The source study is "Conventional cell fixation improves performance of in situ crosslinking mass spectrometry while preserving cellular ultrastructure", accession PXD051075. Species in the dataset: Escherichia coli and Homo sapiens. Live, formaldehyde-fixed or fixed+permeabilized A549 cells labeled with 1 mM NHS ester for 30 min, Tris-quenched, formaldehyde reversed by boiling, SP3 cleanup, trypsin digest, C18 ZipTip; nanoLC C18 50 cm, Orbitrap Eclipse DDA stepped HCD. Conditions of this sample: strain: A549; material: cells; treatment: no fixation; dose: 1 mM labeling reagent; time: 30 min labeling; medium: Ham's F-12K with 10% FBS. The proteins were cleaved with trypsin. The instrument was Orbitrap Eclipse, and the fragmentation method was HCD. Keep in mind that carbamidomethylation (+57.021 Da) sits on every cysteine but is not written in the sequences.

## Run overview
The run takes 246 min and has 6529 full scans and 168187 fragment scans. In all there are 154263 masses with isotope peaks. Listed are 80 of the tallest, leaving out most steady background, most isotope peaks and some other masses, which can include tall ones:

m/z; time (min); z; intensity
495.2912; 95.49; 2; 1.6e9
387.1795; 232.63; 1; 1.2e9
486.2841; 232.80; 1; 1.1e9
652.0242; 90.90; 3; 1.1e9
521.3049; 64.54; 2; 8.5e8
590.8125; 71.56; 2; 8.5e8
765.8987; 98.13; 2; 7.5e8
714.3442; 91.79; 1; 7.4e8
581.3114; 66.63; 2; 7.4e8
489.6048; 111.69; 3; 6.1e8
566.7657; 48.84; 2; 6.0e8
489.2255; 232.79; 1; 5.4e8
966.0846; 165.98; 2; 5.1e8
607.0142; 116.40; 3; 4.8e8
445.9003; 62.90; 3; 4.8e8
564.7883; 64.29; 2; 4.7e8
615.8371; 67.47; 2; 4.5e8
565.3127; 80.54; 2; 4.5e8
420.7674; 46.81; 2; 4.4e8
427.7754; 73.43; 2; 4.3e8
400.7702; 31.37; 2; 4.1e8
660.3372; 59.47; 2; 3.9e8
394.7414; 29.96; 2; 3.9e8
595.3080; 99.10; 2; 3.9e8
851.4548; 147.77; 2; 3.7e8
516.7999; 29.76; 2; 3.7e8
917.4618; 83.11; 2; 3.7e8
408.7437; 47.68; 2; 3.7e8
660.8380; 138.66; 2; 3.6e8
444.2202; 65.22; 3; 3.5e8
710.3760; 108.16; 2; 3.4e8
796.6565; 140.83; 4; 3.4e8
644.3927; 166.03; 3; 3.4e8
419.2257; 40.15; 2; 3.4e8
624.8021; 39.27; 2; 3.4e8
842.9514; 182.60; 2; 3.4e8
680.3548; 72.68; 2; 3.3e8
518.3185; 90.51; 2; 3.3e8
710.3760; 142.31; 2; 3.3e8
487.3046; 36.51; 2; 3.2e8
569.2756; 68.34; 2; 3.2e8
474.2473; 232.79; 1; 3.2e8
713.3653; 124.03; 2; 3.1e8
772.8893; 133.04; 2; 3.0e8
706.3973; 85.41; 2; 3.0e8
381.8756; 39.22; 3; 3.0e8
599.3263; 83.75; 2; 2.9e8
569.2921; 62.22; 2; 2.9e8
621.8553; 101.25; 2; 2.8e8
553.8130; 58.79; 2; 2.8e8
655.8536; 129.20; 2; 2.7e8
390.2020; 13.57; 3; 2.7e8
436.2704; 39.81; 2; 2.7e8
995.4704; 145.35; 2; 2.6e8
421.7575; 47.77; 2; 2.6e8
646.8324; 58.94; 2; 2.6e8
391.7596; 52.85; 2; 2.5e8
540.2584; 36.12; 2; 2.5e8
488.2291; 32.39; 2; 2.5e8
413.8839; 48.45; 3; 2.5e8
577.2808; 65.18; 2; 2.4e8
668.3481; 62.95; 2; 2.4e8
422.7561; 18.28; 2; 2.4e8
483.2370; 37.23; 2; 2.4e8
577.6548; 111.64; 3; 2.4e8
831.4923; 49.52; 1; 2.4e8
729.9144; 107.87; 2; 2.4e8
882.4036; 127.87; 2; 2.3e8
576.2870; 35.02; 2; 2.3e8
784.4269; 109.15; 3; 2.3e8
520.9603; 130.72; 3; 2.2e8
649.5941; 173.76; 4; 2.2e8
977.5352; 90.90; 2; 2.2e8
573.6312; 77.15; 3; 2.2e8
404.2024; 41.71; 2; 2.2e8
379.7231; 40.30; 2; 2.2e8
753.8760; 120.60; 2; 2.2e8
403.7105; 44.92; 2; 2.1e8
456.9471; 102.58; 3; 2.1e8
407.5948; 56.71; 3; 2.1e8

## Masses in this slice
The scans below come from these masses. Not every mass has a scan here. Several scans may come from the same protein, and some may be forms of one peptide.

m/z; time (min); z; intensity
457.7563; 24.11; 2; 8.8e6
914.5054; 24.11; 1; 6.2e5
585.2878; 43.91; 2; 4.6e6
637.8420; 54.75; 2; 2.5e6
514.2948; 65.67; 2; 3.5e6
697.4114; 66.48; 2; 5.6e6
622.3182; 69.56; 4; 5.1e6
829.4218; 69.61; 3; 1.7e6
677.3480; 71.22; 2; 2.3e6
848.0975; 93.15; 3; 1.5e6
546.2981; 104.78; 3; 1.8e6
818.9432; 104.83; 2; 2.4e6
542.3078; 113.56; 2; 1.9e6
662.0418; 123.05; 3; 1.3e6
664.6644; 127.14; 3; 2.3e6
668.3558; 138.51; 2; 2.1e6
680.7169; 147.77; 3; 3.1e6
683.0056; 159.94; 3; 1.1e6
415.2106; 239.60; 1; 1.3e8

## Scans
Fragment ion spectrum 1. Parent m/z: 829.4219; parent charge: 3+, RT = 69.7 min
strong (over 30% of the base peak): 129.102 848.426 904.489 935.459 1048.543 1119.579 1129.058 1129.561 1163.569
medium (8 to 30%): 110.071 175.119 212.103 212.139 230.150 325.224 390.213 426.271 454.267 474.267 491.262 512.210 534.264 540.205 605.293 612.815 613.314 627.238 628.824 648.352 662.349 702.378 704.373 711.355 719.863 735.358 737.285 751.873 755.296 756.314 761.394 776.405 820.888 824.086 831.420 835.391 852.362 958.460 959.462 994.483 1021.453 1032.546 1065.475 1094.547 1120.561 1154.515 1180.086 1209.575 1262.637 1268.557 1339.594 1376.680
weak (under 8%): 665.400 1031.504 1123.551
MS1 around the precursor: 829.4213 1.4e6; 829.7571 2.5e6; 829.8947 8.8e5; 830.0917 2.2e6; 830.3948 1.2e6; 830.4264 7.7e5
Interpretation: KTPVKEPNSENVDISSGGGVTGWK [confident, 99%]
From: Ras-related protein Rab-10 (RAB10, P61026)
Assignments: 129.102 (y1-H2O) | 212.103 (int PN) | 212.139 (b2-H2O) | 230.150 (b2) | 325.224 (int PVK) | 390.213 (y3) | 426.271 (b4) | 454.267 (int PVKE) | 491.262 (y4) | 612.815 (b11²⁺) | 613.314 (b11²⁺+i) | 662.349 (b12²⁺) | 665.400 (b6-H2O) | 704.373 (y7) | 711.355 (b13-NH3²⁺) | 719.863 (b13²⁺) | 761.394 (y8) | 776.405 (b14²⁺) | 848.426 (y9) | 935.459 (y10) | 1048.543 (y11) | 1129.058 (y22²⁺) | 1129.561 (y22²⁺+i) | 1163.569 (y12) | 1262.637 (y13) | 1376.680 (y14)

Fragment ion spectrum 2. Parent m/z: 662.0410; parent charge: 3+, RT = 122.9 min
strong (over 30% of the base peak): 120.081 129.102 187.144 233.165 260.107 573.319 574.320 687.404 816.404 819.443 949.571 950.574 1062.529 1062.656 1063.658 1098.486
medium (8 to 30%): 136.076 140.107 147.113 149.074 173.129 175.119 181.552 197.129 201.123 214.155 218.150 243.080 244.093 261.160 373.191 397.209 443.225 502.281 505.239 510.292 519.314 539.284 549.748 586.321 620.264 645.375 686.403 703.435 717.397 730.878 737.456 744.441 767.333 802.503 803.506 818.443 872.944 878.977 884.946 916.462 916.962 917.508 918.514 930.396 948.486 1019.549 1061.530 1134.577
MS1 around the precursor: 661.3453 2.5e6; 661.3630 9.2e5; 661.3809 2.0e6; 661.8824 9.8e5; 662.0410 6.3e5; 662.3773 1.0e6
Interpretation: K(prop)VPDKLLDSSTVTHLFK [doubtful, 20%] / KVPDK(prop)LLDSSTVTHLFK [doubtful, 15%]
From: Proteasome subunit alpha type-6 (PSMA6, P60900), if the peptide is right
Assignments for the first candidate: 120.081 (imm(F)) | 129.102 (y1-H2O) | 147.113 (y1) | 645.375 (y5) | 737.456 (b6) | 744.441 (y6) | 1019.549 (y9) | 1134.577 (y10)

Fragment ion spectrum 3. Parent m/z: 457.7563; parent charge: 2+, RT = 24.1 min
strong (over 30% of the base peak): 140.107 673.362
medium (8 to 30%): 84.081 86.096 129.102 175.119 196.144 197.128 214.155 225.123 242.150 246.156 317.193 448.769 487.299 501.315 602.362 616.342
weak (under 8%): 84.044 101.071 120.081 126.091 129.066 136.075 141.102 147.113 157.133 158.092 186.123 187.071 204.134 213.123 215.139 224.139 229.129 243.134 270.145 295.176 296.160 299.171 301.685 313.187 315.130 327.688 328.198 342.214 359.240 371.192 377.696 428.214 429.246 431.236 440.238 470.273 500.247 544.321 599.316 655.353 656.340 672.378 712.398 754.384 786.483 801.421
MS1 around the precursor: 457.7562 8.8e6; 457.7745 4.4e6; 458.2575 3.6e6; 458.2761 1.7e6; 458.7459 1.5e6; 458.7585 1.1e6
Interpretation: GK(prop)GEQIAR [fairly confident, 90%]
From: Ras-related protein Rab-10 (RAB10, P61026)
Assignments: 84.044 (imm(E-H2O)) | 86.096 (imm(L/I)) | 101.071 (imm(Q)) | 158.092 (y1-NH3) | 175.119 (y1) | 187.071 (int GE) | 214.155 (a2) | 224.139 (b2-H2O) | 225.123 (b2-NH3) | 229.129 (y2-NH3) | 242.150 (b2) | 246.156 (y2) | 299.171 (b3) | 313.187 (int QIA) | 315.130 (int GEQ) | 342.214 (y3-NH3) | 359.240 (y3) | 371.192 (int K(prop)GE) | 428.214 (b4) | 429.246 (y7²⁺) | 470.273 (y4-NH3) | 487.299 (y4) | 599.316 (y5-NH3) | 616.342 (y5) | 655.353 (y6-H2O) | 656.340 (y6-NH3) | 673.362 (y6)

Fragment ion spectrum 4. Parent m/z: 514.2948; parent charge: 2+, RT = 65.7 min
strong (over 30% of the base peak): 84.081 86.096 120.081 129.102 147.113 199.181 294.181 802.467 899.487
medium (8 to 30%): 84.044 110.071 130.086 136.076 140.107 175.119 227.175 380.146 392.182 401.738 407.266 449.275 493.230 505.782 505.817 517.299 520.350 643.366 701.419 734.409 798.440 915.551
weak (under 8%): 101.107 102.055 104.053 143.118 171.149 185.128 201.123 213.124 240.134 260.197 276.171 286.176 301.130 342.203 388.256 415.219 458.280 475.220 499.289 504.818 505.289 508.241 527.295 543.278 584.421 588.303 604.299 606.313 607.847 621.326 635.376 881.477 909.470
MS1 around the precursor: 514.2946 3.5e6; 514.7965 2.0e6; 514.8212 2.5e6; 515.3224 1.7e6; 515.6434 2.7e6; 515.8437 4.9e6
Interpretation: KTYDLLFK [confident, 99%]
From: Ras-related protein Rab-10 (RAB10, P61026)
Assignments: 84.081 (imm(K-NH3)) | 86.096 (imm(L/I)) | 101.107 (a1) | 120.081 (imm(F)) | 129.102 (y1-H2O) | 130.086 (y1-NH3) | 136.076 (imm(Y)) | 147.113 (y1) | 213.124 (b2-NH3) | 276.171 (y2-H2O) | 294.181 (y2) | 342.203 (int DLL) | 380.146 (int TYD) | 392.182 (int YDL) | 407.266 (y3) | 493.230 (int TYDL) | 505.289 (precursor-H2O²⁺) | 505.782 (precursor-NH3²⁺) | 508.241 (b4) | 520.350 (y4) | 604.299 (b5-NH3) | 621.326 (b5) | 635.376 (y5) | 734.409 (b6) | 798.440 (y6) | 881.477 (b7) | 899.487 (y7)

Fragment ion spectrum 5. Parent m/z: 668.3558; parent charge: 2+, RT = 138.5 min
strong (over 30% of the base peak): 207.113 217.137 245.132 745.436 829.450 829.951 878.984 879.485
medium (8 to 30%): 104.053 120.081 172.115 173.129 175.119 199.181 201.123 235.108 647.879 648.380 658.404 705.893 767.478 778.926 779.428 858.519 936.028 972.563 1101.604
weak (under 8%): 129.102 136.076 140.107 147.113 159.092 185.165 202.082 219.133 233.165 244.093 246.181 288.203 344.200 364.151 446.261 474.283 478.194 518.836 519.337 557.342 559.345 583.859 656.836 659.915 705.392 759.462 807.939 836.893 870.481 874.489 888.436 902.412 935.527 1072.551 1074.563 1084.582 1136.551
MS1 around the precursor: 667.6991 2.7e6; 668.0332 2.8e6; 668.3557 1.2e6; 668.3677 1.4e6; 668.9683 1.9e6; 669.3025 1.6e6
Interpretation: SFENISK(prop)WLR [fairly confident, 90%]
From: Ras-related protein Rab-10 (RAB10, P61026)
Assignments: 120.081 (imm(F)) | 159.092 (imm(W)) | 175.119 (y1) | 207.113 (a2) | 235.108 (b2) | 288.203 (y2) | 364.151 (b3) | 474.283 (y3) | 478.194 (b4) | 658.404 (y4) | 745.436 (y5) | 858.519 (y6) | 972.563 (y7) | 1084.582 (y8-NH3) | 1101.604 (y8)

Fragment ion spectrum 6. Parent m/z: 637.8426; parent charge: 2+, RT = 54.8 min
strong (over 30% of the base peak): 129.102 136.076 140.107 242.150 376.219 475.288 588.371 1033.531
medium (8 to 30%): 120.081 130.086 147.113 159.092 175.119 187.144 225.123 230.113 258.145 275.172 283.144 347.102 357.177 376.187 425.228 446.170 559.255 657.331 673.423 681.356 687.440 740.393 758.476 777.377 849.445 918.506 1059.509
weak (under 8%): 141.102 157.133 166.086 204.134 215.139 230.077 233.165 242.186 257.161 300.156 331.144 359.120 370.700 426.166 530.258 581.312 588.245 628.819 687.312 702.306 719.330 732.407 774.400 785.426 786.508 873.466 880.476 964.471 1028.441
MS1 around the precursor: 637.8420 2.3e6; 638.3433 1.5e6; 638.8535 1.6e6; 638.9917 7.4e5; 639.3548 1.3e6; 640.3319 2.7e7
Interpretation: GK(prop)DCAVIVTQK [fairly confident, 90%]
From: Proteasome subunit alpha type-6 (PSMA6, P60900)
Assignments: 129.102 (y1-H2O) | 130.086 (y1-NH3) | 147.113 (y1) | 225.123 (b2-NH3) | 230.113 (int TQ) | 242.150 (b2) | 257.161 (y2-H2O) | 258.145 (y2-NH3) | 275.172 (y2) | 300.156 (int K(prop)D) | 331.144 (int CAV) | 347.102 (int DCA) | 357.177 (b3) | 376.219 (y3) | 446.170 (int DCAV) | 475.288 (y4) | 588.245 (b5) | 588.371 (y5) | 687.312 (b6) | 687.440 (y6) | 758.476 (y7) | 918.506 (y8) | 1033.531 (y9)

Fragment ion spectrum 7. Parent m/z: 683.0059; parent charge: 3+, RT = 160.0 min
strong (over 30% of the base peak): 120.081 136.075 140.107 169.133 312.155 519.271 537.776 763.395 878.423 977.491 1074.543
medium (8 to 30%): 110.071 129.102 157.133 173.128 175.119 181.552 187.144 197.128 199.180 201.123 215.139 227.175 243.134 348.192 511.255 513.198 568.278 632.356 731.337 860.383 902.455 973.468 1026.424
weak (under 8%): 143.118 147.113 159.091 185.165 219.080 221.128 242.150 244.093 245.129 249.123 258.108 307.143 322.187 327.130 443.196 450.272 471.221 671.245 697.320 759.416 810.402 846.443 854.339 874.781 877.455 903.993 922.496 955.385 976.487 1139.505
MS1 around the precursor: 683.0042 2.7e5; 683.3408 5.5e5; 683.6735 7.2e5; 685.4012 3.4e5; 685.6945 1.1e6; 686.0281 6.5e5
Interpretation: YK(prop)YGYEIPVDMLCK(prop)R [fairly confident, 85%]
From: Proteasome subunit alpha type-6 (PSMA6, P60900)
Assignments: 136.075 (imm(Y)) | 169.133 (int PV-CO) | 175.119 (y1) | 197.128 (int PV) | 215.139 (int EI-CO) | 243.134 (int EI) | 312.155 (int PVD) | 348.192 (b2) | 443.196 (int PVDM) | 511.255 (b3) | 513.198 (int YGYE) | 519.271 (y3) | 537.776 (y8²⁺) | 568.278 (b4) | 632.356 (y4) | 731.337 (b5) | 763.395 (y5) | 860.383 (b6) | 878.423 (y6) | 973.468 (b7) | 977.491 (y7) | 1074.543 (y8)

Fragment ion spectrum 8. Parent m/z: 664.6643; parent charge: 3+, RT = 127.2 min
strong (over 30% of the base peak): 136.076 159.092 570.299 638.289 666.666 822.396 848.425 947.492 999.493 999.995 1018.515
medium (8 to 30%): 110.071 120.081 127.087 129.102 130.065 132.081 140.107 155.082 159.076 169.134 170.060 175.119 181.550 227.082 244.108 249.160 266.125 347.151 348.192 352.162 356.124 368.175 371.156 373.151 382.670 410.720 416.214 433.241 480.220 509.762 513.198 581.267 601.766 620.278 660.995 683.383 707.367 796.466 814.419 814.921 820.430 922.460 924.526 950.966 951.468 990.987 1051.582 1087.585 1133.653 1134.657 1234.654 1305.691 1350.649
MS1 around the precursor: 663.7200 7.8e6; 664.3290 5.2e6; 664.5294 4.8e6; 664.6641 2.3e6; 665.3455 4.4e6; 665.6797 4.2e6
Interpretation: YK(prop)YGYEIPVDMLCKR picked at isotope +1 [tentative, 40%]
From: Proteasome subunit alpha type-6 (PSMA6, P60900), if the peptide is right
Assignments: 136.076 (imm(Y)) | 175.119 (y1) | 348.192 (b2) | 509.762 (y8²⁺) | 707.367 (y5) | 822.396 (y6) | 1018.515 (y8)

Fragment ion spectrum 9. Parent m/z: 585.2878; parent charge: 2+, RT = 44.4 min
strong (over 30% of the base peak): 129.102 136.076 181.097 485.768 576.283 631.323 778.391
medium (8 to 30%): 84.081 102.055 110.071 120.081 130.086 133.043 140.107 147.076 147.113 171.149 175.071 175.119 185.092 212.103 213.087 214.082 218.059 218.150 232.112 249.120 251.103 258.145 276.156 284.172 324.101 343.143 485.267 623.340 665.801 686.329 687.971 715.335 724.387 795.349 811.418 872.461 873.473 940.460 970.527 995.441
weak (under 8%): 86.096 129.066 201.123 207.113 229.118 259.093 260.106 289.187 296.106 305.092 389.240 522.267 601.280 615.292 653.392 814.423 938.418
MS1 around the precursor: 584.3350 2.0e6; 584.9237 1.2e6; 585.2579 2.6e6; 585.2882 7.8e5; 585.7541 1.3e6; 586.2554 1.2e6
Interpretation: QTESTSFLEK [confident, 99%]
From: Proteasome subunit alpha type-6 (PSMA6, P60900)
Assignments: 84.081 (imm(K-NH3)) | 86.096 (imm(L/I)) | 102.055 (imm(E)) | 120.081 (imm(F)) | 129.102 (y1-H2O) | 130.086 (y1-NH3) | 147.113 (y1) | 212.103 (b2-H2O) | 213.087 (b2-NH3) | 258.145 (y2-H2O) | 276.156 (y2) | 389.240 (y3) | 576.283 (precursor-H2O²⁺) | 623.340 (y5) | 724.387 (y6) | 811.418 (y7) | 940.460 (y8)
Likely interfering peptide: SSGCFPNMAAK (2+), giving 175.071 (b2) | 218.150 (y2) | 289.187 (y3) | 631.323 (y6) | 778.391 (y7) | 938.418 (y8) | 995.441 (y9)

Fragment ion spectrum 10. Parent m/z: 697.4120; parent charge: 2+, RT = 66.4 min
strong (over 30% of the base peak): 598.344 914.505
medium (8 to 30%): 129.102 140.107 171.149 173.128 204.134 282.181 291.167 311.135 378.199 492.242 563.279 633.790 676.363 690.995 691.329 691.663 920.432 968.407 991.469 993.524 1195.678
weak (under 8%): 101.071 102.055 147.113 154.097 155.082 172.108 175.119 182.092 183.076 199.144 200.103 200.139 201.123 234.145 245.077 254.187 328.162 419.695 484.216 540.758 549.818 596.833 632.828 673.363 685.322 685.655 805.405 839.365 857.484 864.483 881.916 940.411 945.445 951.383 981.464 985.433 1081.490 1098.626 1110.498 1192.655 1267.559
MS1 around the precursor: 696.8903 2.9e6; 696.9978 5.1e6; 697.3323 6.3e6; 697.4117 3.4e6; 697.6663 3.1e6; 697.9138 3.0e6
Interpretation: VVPK(prop)GK(prop)GEQIAR [fairly confident, 90%]
From: Ras-related protein Rab-10 (RAB10, P61026)
Assignments: 101.071 (imm(Q)) | 102.055 (imm(E)) | 171.149 (a2) | 175.119 (y1) | 199.144 (b2) | 549.818 (y9²⁺) | 598.344 (y10²⁺) | 673.363 (y6) | 857.484 (y7) | 914.505 (y8) | 1098.626 (y9) | 1195.678 (y10)

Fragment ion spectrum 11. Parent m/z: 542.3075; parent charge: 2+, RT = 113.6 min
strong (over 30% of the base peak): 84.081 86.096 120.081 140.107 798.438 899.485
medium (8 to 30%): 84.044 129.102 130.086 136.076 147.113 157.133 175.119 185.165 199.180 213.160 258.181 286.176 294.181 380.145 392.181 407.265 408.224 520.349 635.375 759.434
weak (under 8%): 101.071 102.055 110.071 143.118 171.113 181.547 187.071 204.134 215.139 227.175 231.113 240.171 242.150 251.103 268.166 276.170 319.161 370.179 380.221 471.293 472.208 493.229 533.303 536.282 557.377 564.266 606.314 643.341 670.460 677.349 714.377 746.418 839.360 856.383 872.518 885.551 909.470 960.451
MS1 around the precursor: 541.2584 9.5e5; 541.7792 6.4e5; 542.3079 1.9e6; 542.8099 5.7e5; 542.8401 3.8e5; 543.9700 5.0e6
Against scan 4, this peptide measures about 56.03 Da heavier. Recurring here: that scan's y1, y2, y3, y4, y5, y6 and y7. Shifted by that mass: scan 4's b4 to 564.266, b5 to 677.349.
Interpretation: K(prop)TYDLLFK [fairly confident, 90%]
From: Ras-related protein Rab-10 (RAB10, P61026)
Assignments: 84.081 (imm(K-NH3)) | 86.096 (imm(L/I)) | 120.081 (imm(F)) | 129.102 (y1-H2O) | 130.086 (y1-NH3) | 136.076 (imm(Y)) | 147.113 (y1) | 157.133 (a1) | 199.180 (int LL-CO) | 227.175 (int LL) | 258.181 (a2) | 268.166 (b2-H2O) | 276.170 (y2-H2O) | 286.176 (b2) | 294.181 (y2) | 380.145 (int TYD) | 392.181 (int YDL) | 407.265 (y3) | 493.229 (int TYDL) | 520.349 (y4) | 533.303 (precursor-H2O²⁺) | 564.266 (b4) | 635.375 (y5) | 677.349 (b5) | 798.438 (y6) | 899.485 (y7)

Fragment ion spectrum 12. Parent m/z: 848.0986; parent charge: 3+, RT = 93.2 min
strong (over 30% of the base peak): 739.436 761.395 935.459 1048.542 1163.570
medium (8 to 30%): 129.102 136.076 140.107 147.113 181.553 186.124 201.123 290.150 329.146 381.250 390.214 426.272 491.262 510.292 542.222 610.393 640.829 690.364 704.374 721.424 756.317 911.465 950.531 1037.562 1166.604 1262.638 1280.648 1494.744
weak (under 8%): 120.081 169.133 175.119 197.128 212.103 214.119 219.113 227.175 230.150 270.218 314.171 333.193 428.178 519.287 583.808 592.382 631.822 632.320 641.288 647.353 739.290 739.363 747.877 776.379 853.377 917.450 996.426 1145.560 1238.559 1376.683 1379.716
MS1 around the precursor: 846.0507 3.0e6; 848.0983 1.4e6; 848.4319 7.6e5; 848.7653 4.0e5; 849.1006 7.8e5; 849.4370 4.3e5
Compared with scan 1, this peptide measures about 56.03 Da heavier. Shared peaks include scan 1's y4, y7, y8, y10, y11, y12, y13 and y14. Moved by the same mass, divided by the ion's charge: scan 1's b11²⁺ to 640.829, b12²⁺ to 690.364, b13²⁺ to 747.877.
Interpretation: KTPVK(prop)EPNSENVDISSGGGVTGWK [fairly confident, 90%]
From: Ras-related protein Rab-10 (RAB10, P61026)
Assignments: 129.102 (y1-H2O) | 147.113 (y1) | 169.133 (int PV-CO) | 186.124 (int NV-CO) | 197.128 (int PV) | 201.123 (int IS) | 212.103 (int PN) | 214.119 (int NV) | 230.150 (b2) | 314.171 (int K(prop)E) | 329.146 (int NVD) | 333.193 (y2) | 381.250 (int PVK(prop)) | 390.214 (y3) | 426.272 (b4) | 428.178 (int EPNS) | 491.262 (y4) | 510.292 (int PVK(prop)E) | 519.287 (b9²⁺) | 542.222 (int PNSEN) | 583.808 (b10²⁺) | 592.382 (b5-H2O) | 610.393 (b5) | 631.822 (y13²⁺) | 632.320 (b11-NH3²⁺) | 640.829 (b11²⁺) | 641.288 (int PNSENV) | 647.353 (y6) | 690.364 (b12²⁺) | 704.374 (y7) | 721.424 (b6-H2O) | 739.363 (b13-NH3²⁺) | 739.436 (b6) | 747.877 (b13²⁺) | 761.395 (y8) | 917.450 (y10-H2O) | 935.459 (y10) | 950.531 (b8) | 1037.562 (b9) | 1048.542 (y11) | 1145.560 (y12-H2O) | 1163.570 (y12) | 1166.604 (b10) | 1262.638 (y13) | 1280.648 (b11) | 1376.683 (y14) | 1379.716 (b12) | 1494.744 (b13)

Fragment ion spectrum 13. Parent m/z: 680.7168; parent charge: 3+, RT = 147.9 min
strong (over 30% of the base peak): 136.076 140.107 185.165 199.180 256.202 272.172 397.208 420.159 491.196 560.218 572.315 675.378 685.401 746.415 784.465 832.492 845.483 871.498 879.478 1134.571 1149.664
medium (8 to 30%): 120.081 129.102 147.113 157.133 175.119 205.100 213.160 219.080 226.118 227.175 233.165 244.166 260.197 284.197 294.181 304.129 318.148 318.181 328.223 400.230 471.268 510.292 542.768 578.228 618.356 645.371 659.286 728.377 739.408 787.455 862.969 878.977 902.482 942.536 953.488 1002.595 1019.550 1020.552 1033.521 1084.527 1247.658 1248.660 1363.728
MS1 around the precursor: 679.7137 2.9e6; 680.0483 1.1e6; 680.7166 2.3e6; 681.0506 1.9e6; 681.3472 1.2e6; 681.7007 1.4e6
Interpretation: K(prop)VPDK(prop)LLDSSTVTHLFK [leaning, 75%]
From: Proteasome subunit alpha type-6 (PSMA6, P60900), if the peptide is right
Assignments: 120.081 (imm(F)) | 129.102 (y1-H2O) | 147.113 (y1) | 157.133 (a1) | 256.202 (a2) | 284.197 (b2) | 294.181 (y2) | 645.371 (y5) | 845.483 (y7) | 878.977 (y15²⁺) | 1019.550 (y9) | 1020.552 (y9+i) | 1134.571 (y10) | 1247.658 (y11) | 1248.660 (y11+i)

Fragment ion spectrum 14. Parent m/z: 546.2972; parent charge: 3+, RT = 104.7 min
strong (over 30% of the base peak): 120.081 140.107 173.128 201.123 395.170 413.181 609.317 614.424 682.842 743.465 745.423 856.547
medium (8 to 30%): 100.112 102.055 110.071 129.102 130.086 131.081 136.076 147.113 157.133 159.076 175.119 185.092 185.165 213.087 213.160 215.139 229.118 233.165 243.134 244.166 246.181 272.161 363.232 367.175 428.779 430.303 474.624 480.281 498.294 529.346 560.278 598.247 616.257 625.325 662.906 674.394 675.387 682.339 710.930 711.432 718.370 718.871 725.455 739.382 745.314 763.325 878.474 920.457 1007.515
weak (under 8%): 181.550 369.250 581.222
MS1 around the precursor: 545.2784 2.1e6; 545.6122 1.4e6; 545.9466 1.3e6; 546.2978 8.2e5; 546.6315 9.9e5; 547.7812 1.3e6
Against scan 9, the neutral mass is about 467.31 Da heavier. Recurring here: scan 9's y1. Shifted by that mass: that scan's y2 to 743.465 (y5 here), y3 to 856.547 (y6 here).
Interpretation: QTESTSFLEK(prop)K(prop)VK [fairly confident, 90%]
From: Proteasome subunit alpha type-6 (PSMA6, P60900)
Assignments: 102.055 (imm(E)) | 120.081 (imm(F)) | 129.102 (y1-H2O) | 130.086 (y1-NH3) | 147.113 (y1) | 213.087 (b2-NH3) | 246.181 (y2) | 363.232 (y5-H2O²⁺) | 428.779 (y6²⁺) | 430.303 (y3) | 480.281 (int EK(prop)K(prop)-H2O) | 498.294 (int EK(prop)K(prop)) | 614.424 (y4) | 616.257 (b6-H2O) | 725.455 (y5-H2O) | 743.465 (y5) | 763.325 (b7-H2O) | 856.547 (y6)

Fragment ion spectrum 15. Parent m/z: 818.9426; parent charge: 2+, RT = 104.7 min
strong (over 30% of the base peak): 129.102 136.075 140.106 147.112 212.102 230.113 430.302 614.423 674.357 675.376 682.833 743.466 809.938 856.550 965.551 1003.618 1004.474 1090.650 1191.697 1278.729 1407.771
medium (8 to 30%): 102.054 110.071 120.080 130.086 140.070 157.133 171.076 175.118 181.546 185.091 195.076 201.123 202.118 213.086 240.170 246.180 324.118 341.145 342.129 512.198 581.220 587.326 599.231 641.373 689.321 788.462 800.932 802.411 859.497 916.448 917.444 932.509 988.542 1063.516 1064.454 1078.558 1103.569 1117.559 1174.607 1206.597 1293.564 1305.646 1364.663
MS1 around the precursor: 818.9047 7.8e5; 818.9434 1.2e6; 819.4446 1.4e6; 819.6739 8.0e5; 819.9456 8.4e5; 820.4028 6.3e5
Same neutral mass as scan 14, in a different charge state and at about the same time. Shared peaks include that scan's y1, y2, y3, y4, y5 and y6.
Interpretation: QTESTSFLEK(prop)K(prop)VK [fairly confident, 90%]
From: Proteasome subunit alpha type-6 (PSMA6, P60900)
Assignments: 102.054 (imm(E)) | 120.080 (imm(F)) | 129.102 (y1-H2O) | 130.086 (y1-NH3) | 147.112 (y1) | 202.118 (a2) | 212.102 (b2-H2O) | 213.086 (b2-NH3) | 230.113 (b2) | 246.180 (y2) | 341.145 (b3-H2O) | 342.129 (b3-NH3) | 430.302 (y3) | 614.423 (y4) | 743.466 (y5) | 809.938 (precursor-H2O²⁺) | 856.550 (y6) | 1003.618 (y7) | 1090.650 (y8) | 1191.697 (y9) | 1278.729 (y10) | 1407.771 (y11)

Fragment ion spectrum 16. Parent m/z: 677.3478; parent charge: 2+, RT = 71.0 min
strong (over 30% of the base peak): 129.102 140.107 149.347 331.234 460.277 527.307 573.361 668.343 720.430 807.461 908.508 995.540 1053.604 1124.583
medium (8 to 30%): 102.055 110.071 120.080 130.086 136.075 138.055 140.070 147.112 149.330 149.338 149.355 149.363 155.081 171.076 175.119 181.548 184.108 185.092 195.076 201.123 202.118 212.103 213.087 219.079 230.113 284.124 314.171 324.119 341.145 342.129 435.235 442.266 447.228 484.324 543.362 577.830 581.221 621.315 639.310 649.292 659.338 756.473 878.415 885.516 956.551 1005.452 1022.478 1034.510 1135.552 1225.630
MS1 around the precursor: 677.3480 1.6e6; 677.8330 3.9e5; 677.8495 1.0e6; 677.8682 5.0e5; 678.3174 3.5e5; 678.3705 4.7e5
Against scan 14, this peptide measures about 283.19 Da lighter. Recurring here: that scan's y1. Moved by the same mass: scan 14's y4 to 331.234 (y2 here), y5 to 460.277 (y3 here), y6 to 573.361 (y4 here).
Interpretation: QTESTSFLEK(prop)K [fairly confident, 90%]
From: Proteasome subunit alpha type-6 (PSMA6, P60900)
Assignments: 102.055 (imm(E)) | 120.080 (imm(F)) | 129.102 (y1-H2O) | 130.086 (y1-NH3) | 147.112 (y1) | 202.118 (a2) | 212.103 (b2-H2O) | 213.087 (b2-NH3) | 230.113 (b2) | 314.171 (int EK(prop)) | 331.234 (y2) | 341.145 (b3-H2O) | 342.129 (b3-NH3) | 442.266 (y3-H2O) | 460.277 (y3) | 573.361 (y4) | 668.343 (precursor-H2O²⁺) | 720.430 (y5) | 807.461 (y6) | 908.508 (y7) | 995.540 (y8) | 1005.452 (b9-H2O) | 1124.583 (y9) | 1225.630 (y10)

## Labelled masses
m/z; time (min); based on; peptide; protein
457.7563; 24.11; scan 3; GK(prop)GEQIAR; RAB10
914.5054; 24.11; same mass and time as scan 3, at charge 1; GK(prop)GEQIAR; RAB10
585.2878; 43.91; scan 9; QTESTSFLEK; PSMA6
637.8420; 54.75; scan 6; GK(prop)DCAVIVTQK; PSMA6
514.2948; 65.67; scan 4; KTYDLLFK; RAB10
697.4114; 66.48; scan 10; VVPK(prop)GK(prop)GEQIAR; RAB10
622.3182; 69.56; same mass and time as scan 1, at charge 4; KTPVKEPNSENVDISSGGGVTGWK; RAB10
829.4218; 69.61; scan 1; KTPVKEPNSENVDISSGGGVTGWK; RAB10
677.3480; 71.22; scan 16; QTESTSFLEK(prop)K; PSMA6
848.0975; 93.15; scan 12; KTPVK(prop)EPNSENVDISSGGGVTGWK; RAB10
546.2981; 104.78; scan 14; QTESTSFLEK(prop)K(prop)VK; PSMA6
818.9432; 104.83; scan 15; QTESTSFLEK(prop)K(prop)VK; PSMA6
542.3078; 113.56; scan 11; K(prop)TYDLLFK; RAB10
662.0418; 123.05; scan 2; K(prop)VPDKLLDSSTVTHLFK (only a guess); PSMA6, if the peptide is right
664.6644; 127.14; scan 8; YK(prop)YGYEIPVDMLCKR picked at isotope +1 (only a guess); PSMA6, if the peptide is right
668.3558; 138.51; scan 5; SFENISK(prop)WLR; RAB10
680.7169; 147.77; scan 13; K(prop)VPDK(prop)LLDSSTVTHLFK (uncertain); PSMA6, if the peptide is right
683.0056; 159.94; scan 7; YK(prop)YGYEIPVDMLCK(prop)R; PSMA6
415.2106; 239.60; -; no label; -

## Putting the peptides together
- Scans 1, 3, 4, 5, 10, 11 and 12: 5 peptides of Ras-related protein Rab-10 (RAB10, P61026). These scans cover residues 4-11, 96-105, 131-142 and 173-196 of its 200 residues.
- Scans 6, 7, 9, 14, 15 and 16: 5 peptides of Proteasome subunit alpha type-6 (PSMA6, P60900). These scans cover residues 44-54, 103-117 and 172-184 of its 246 residues. Scans 2, 8 and 13 may belong here too.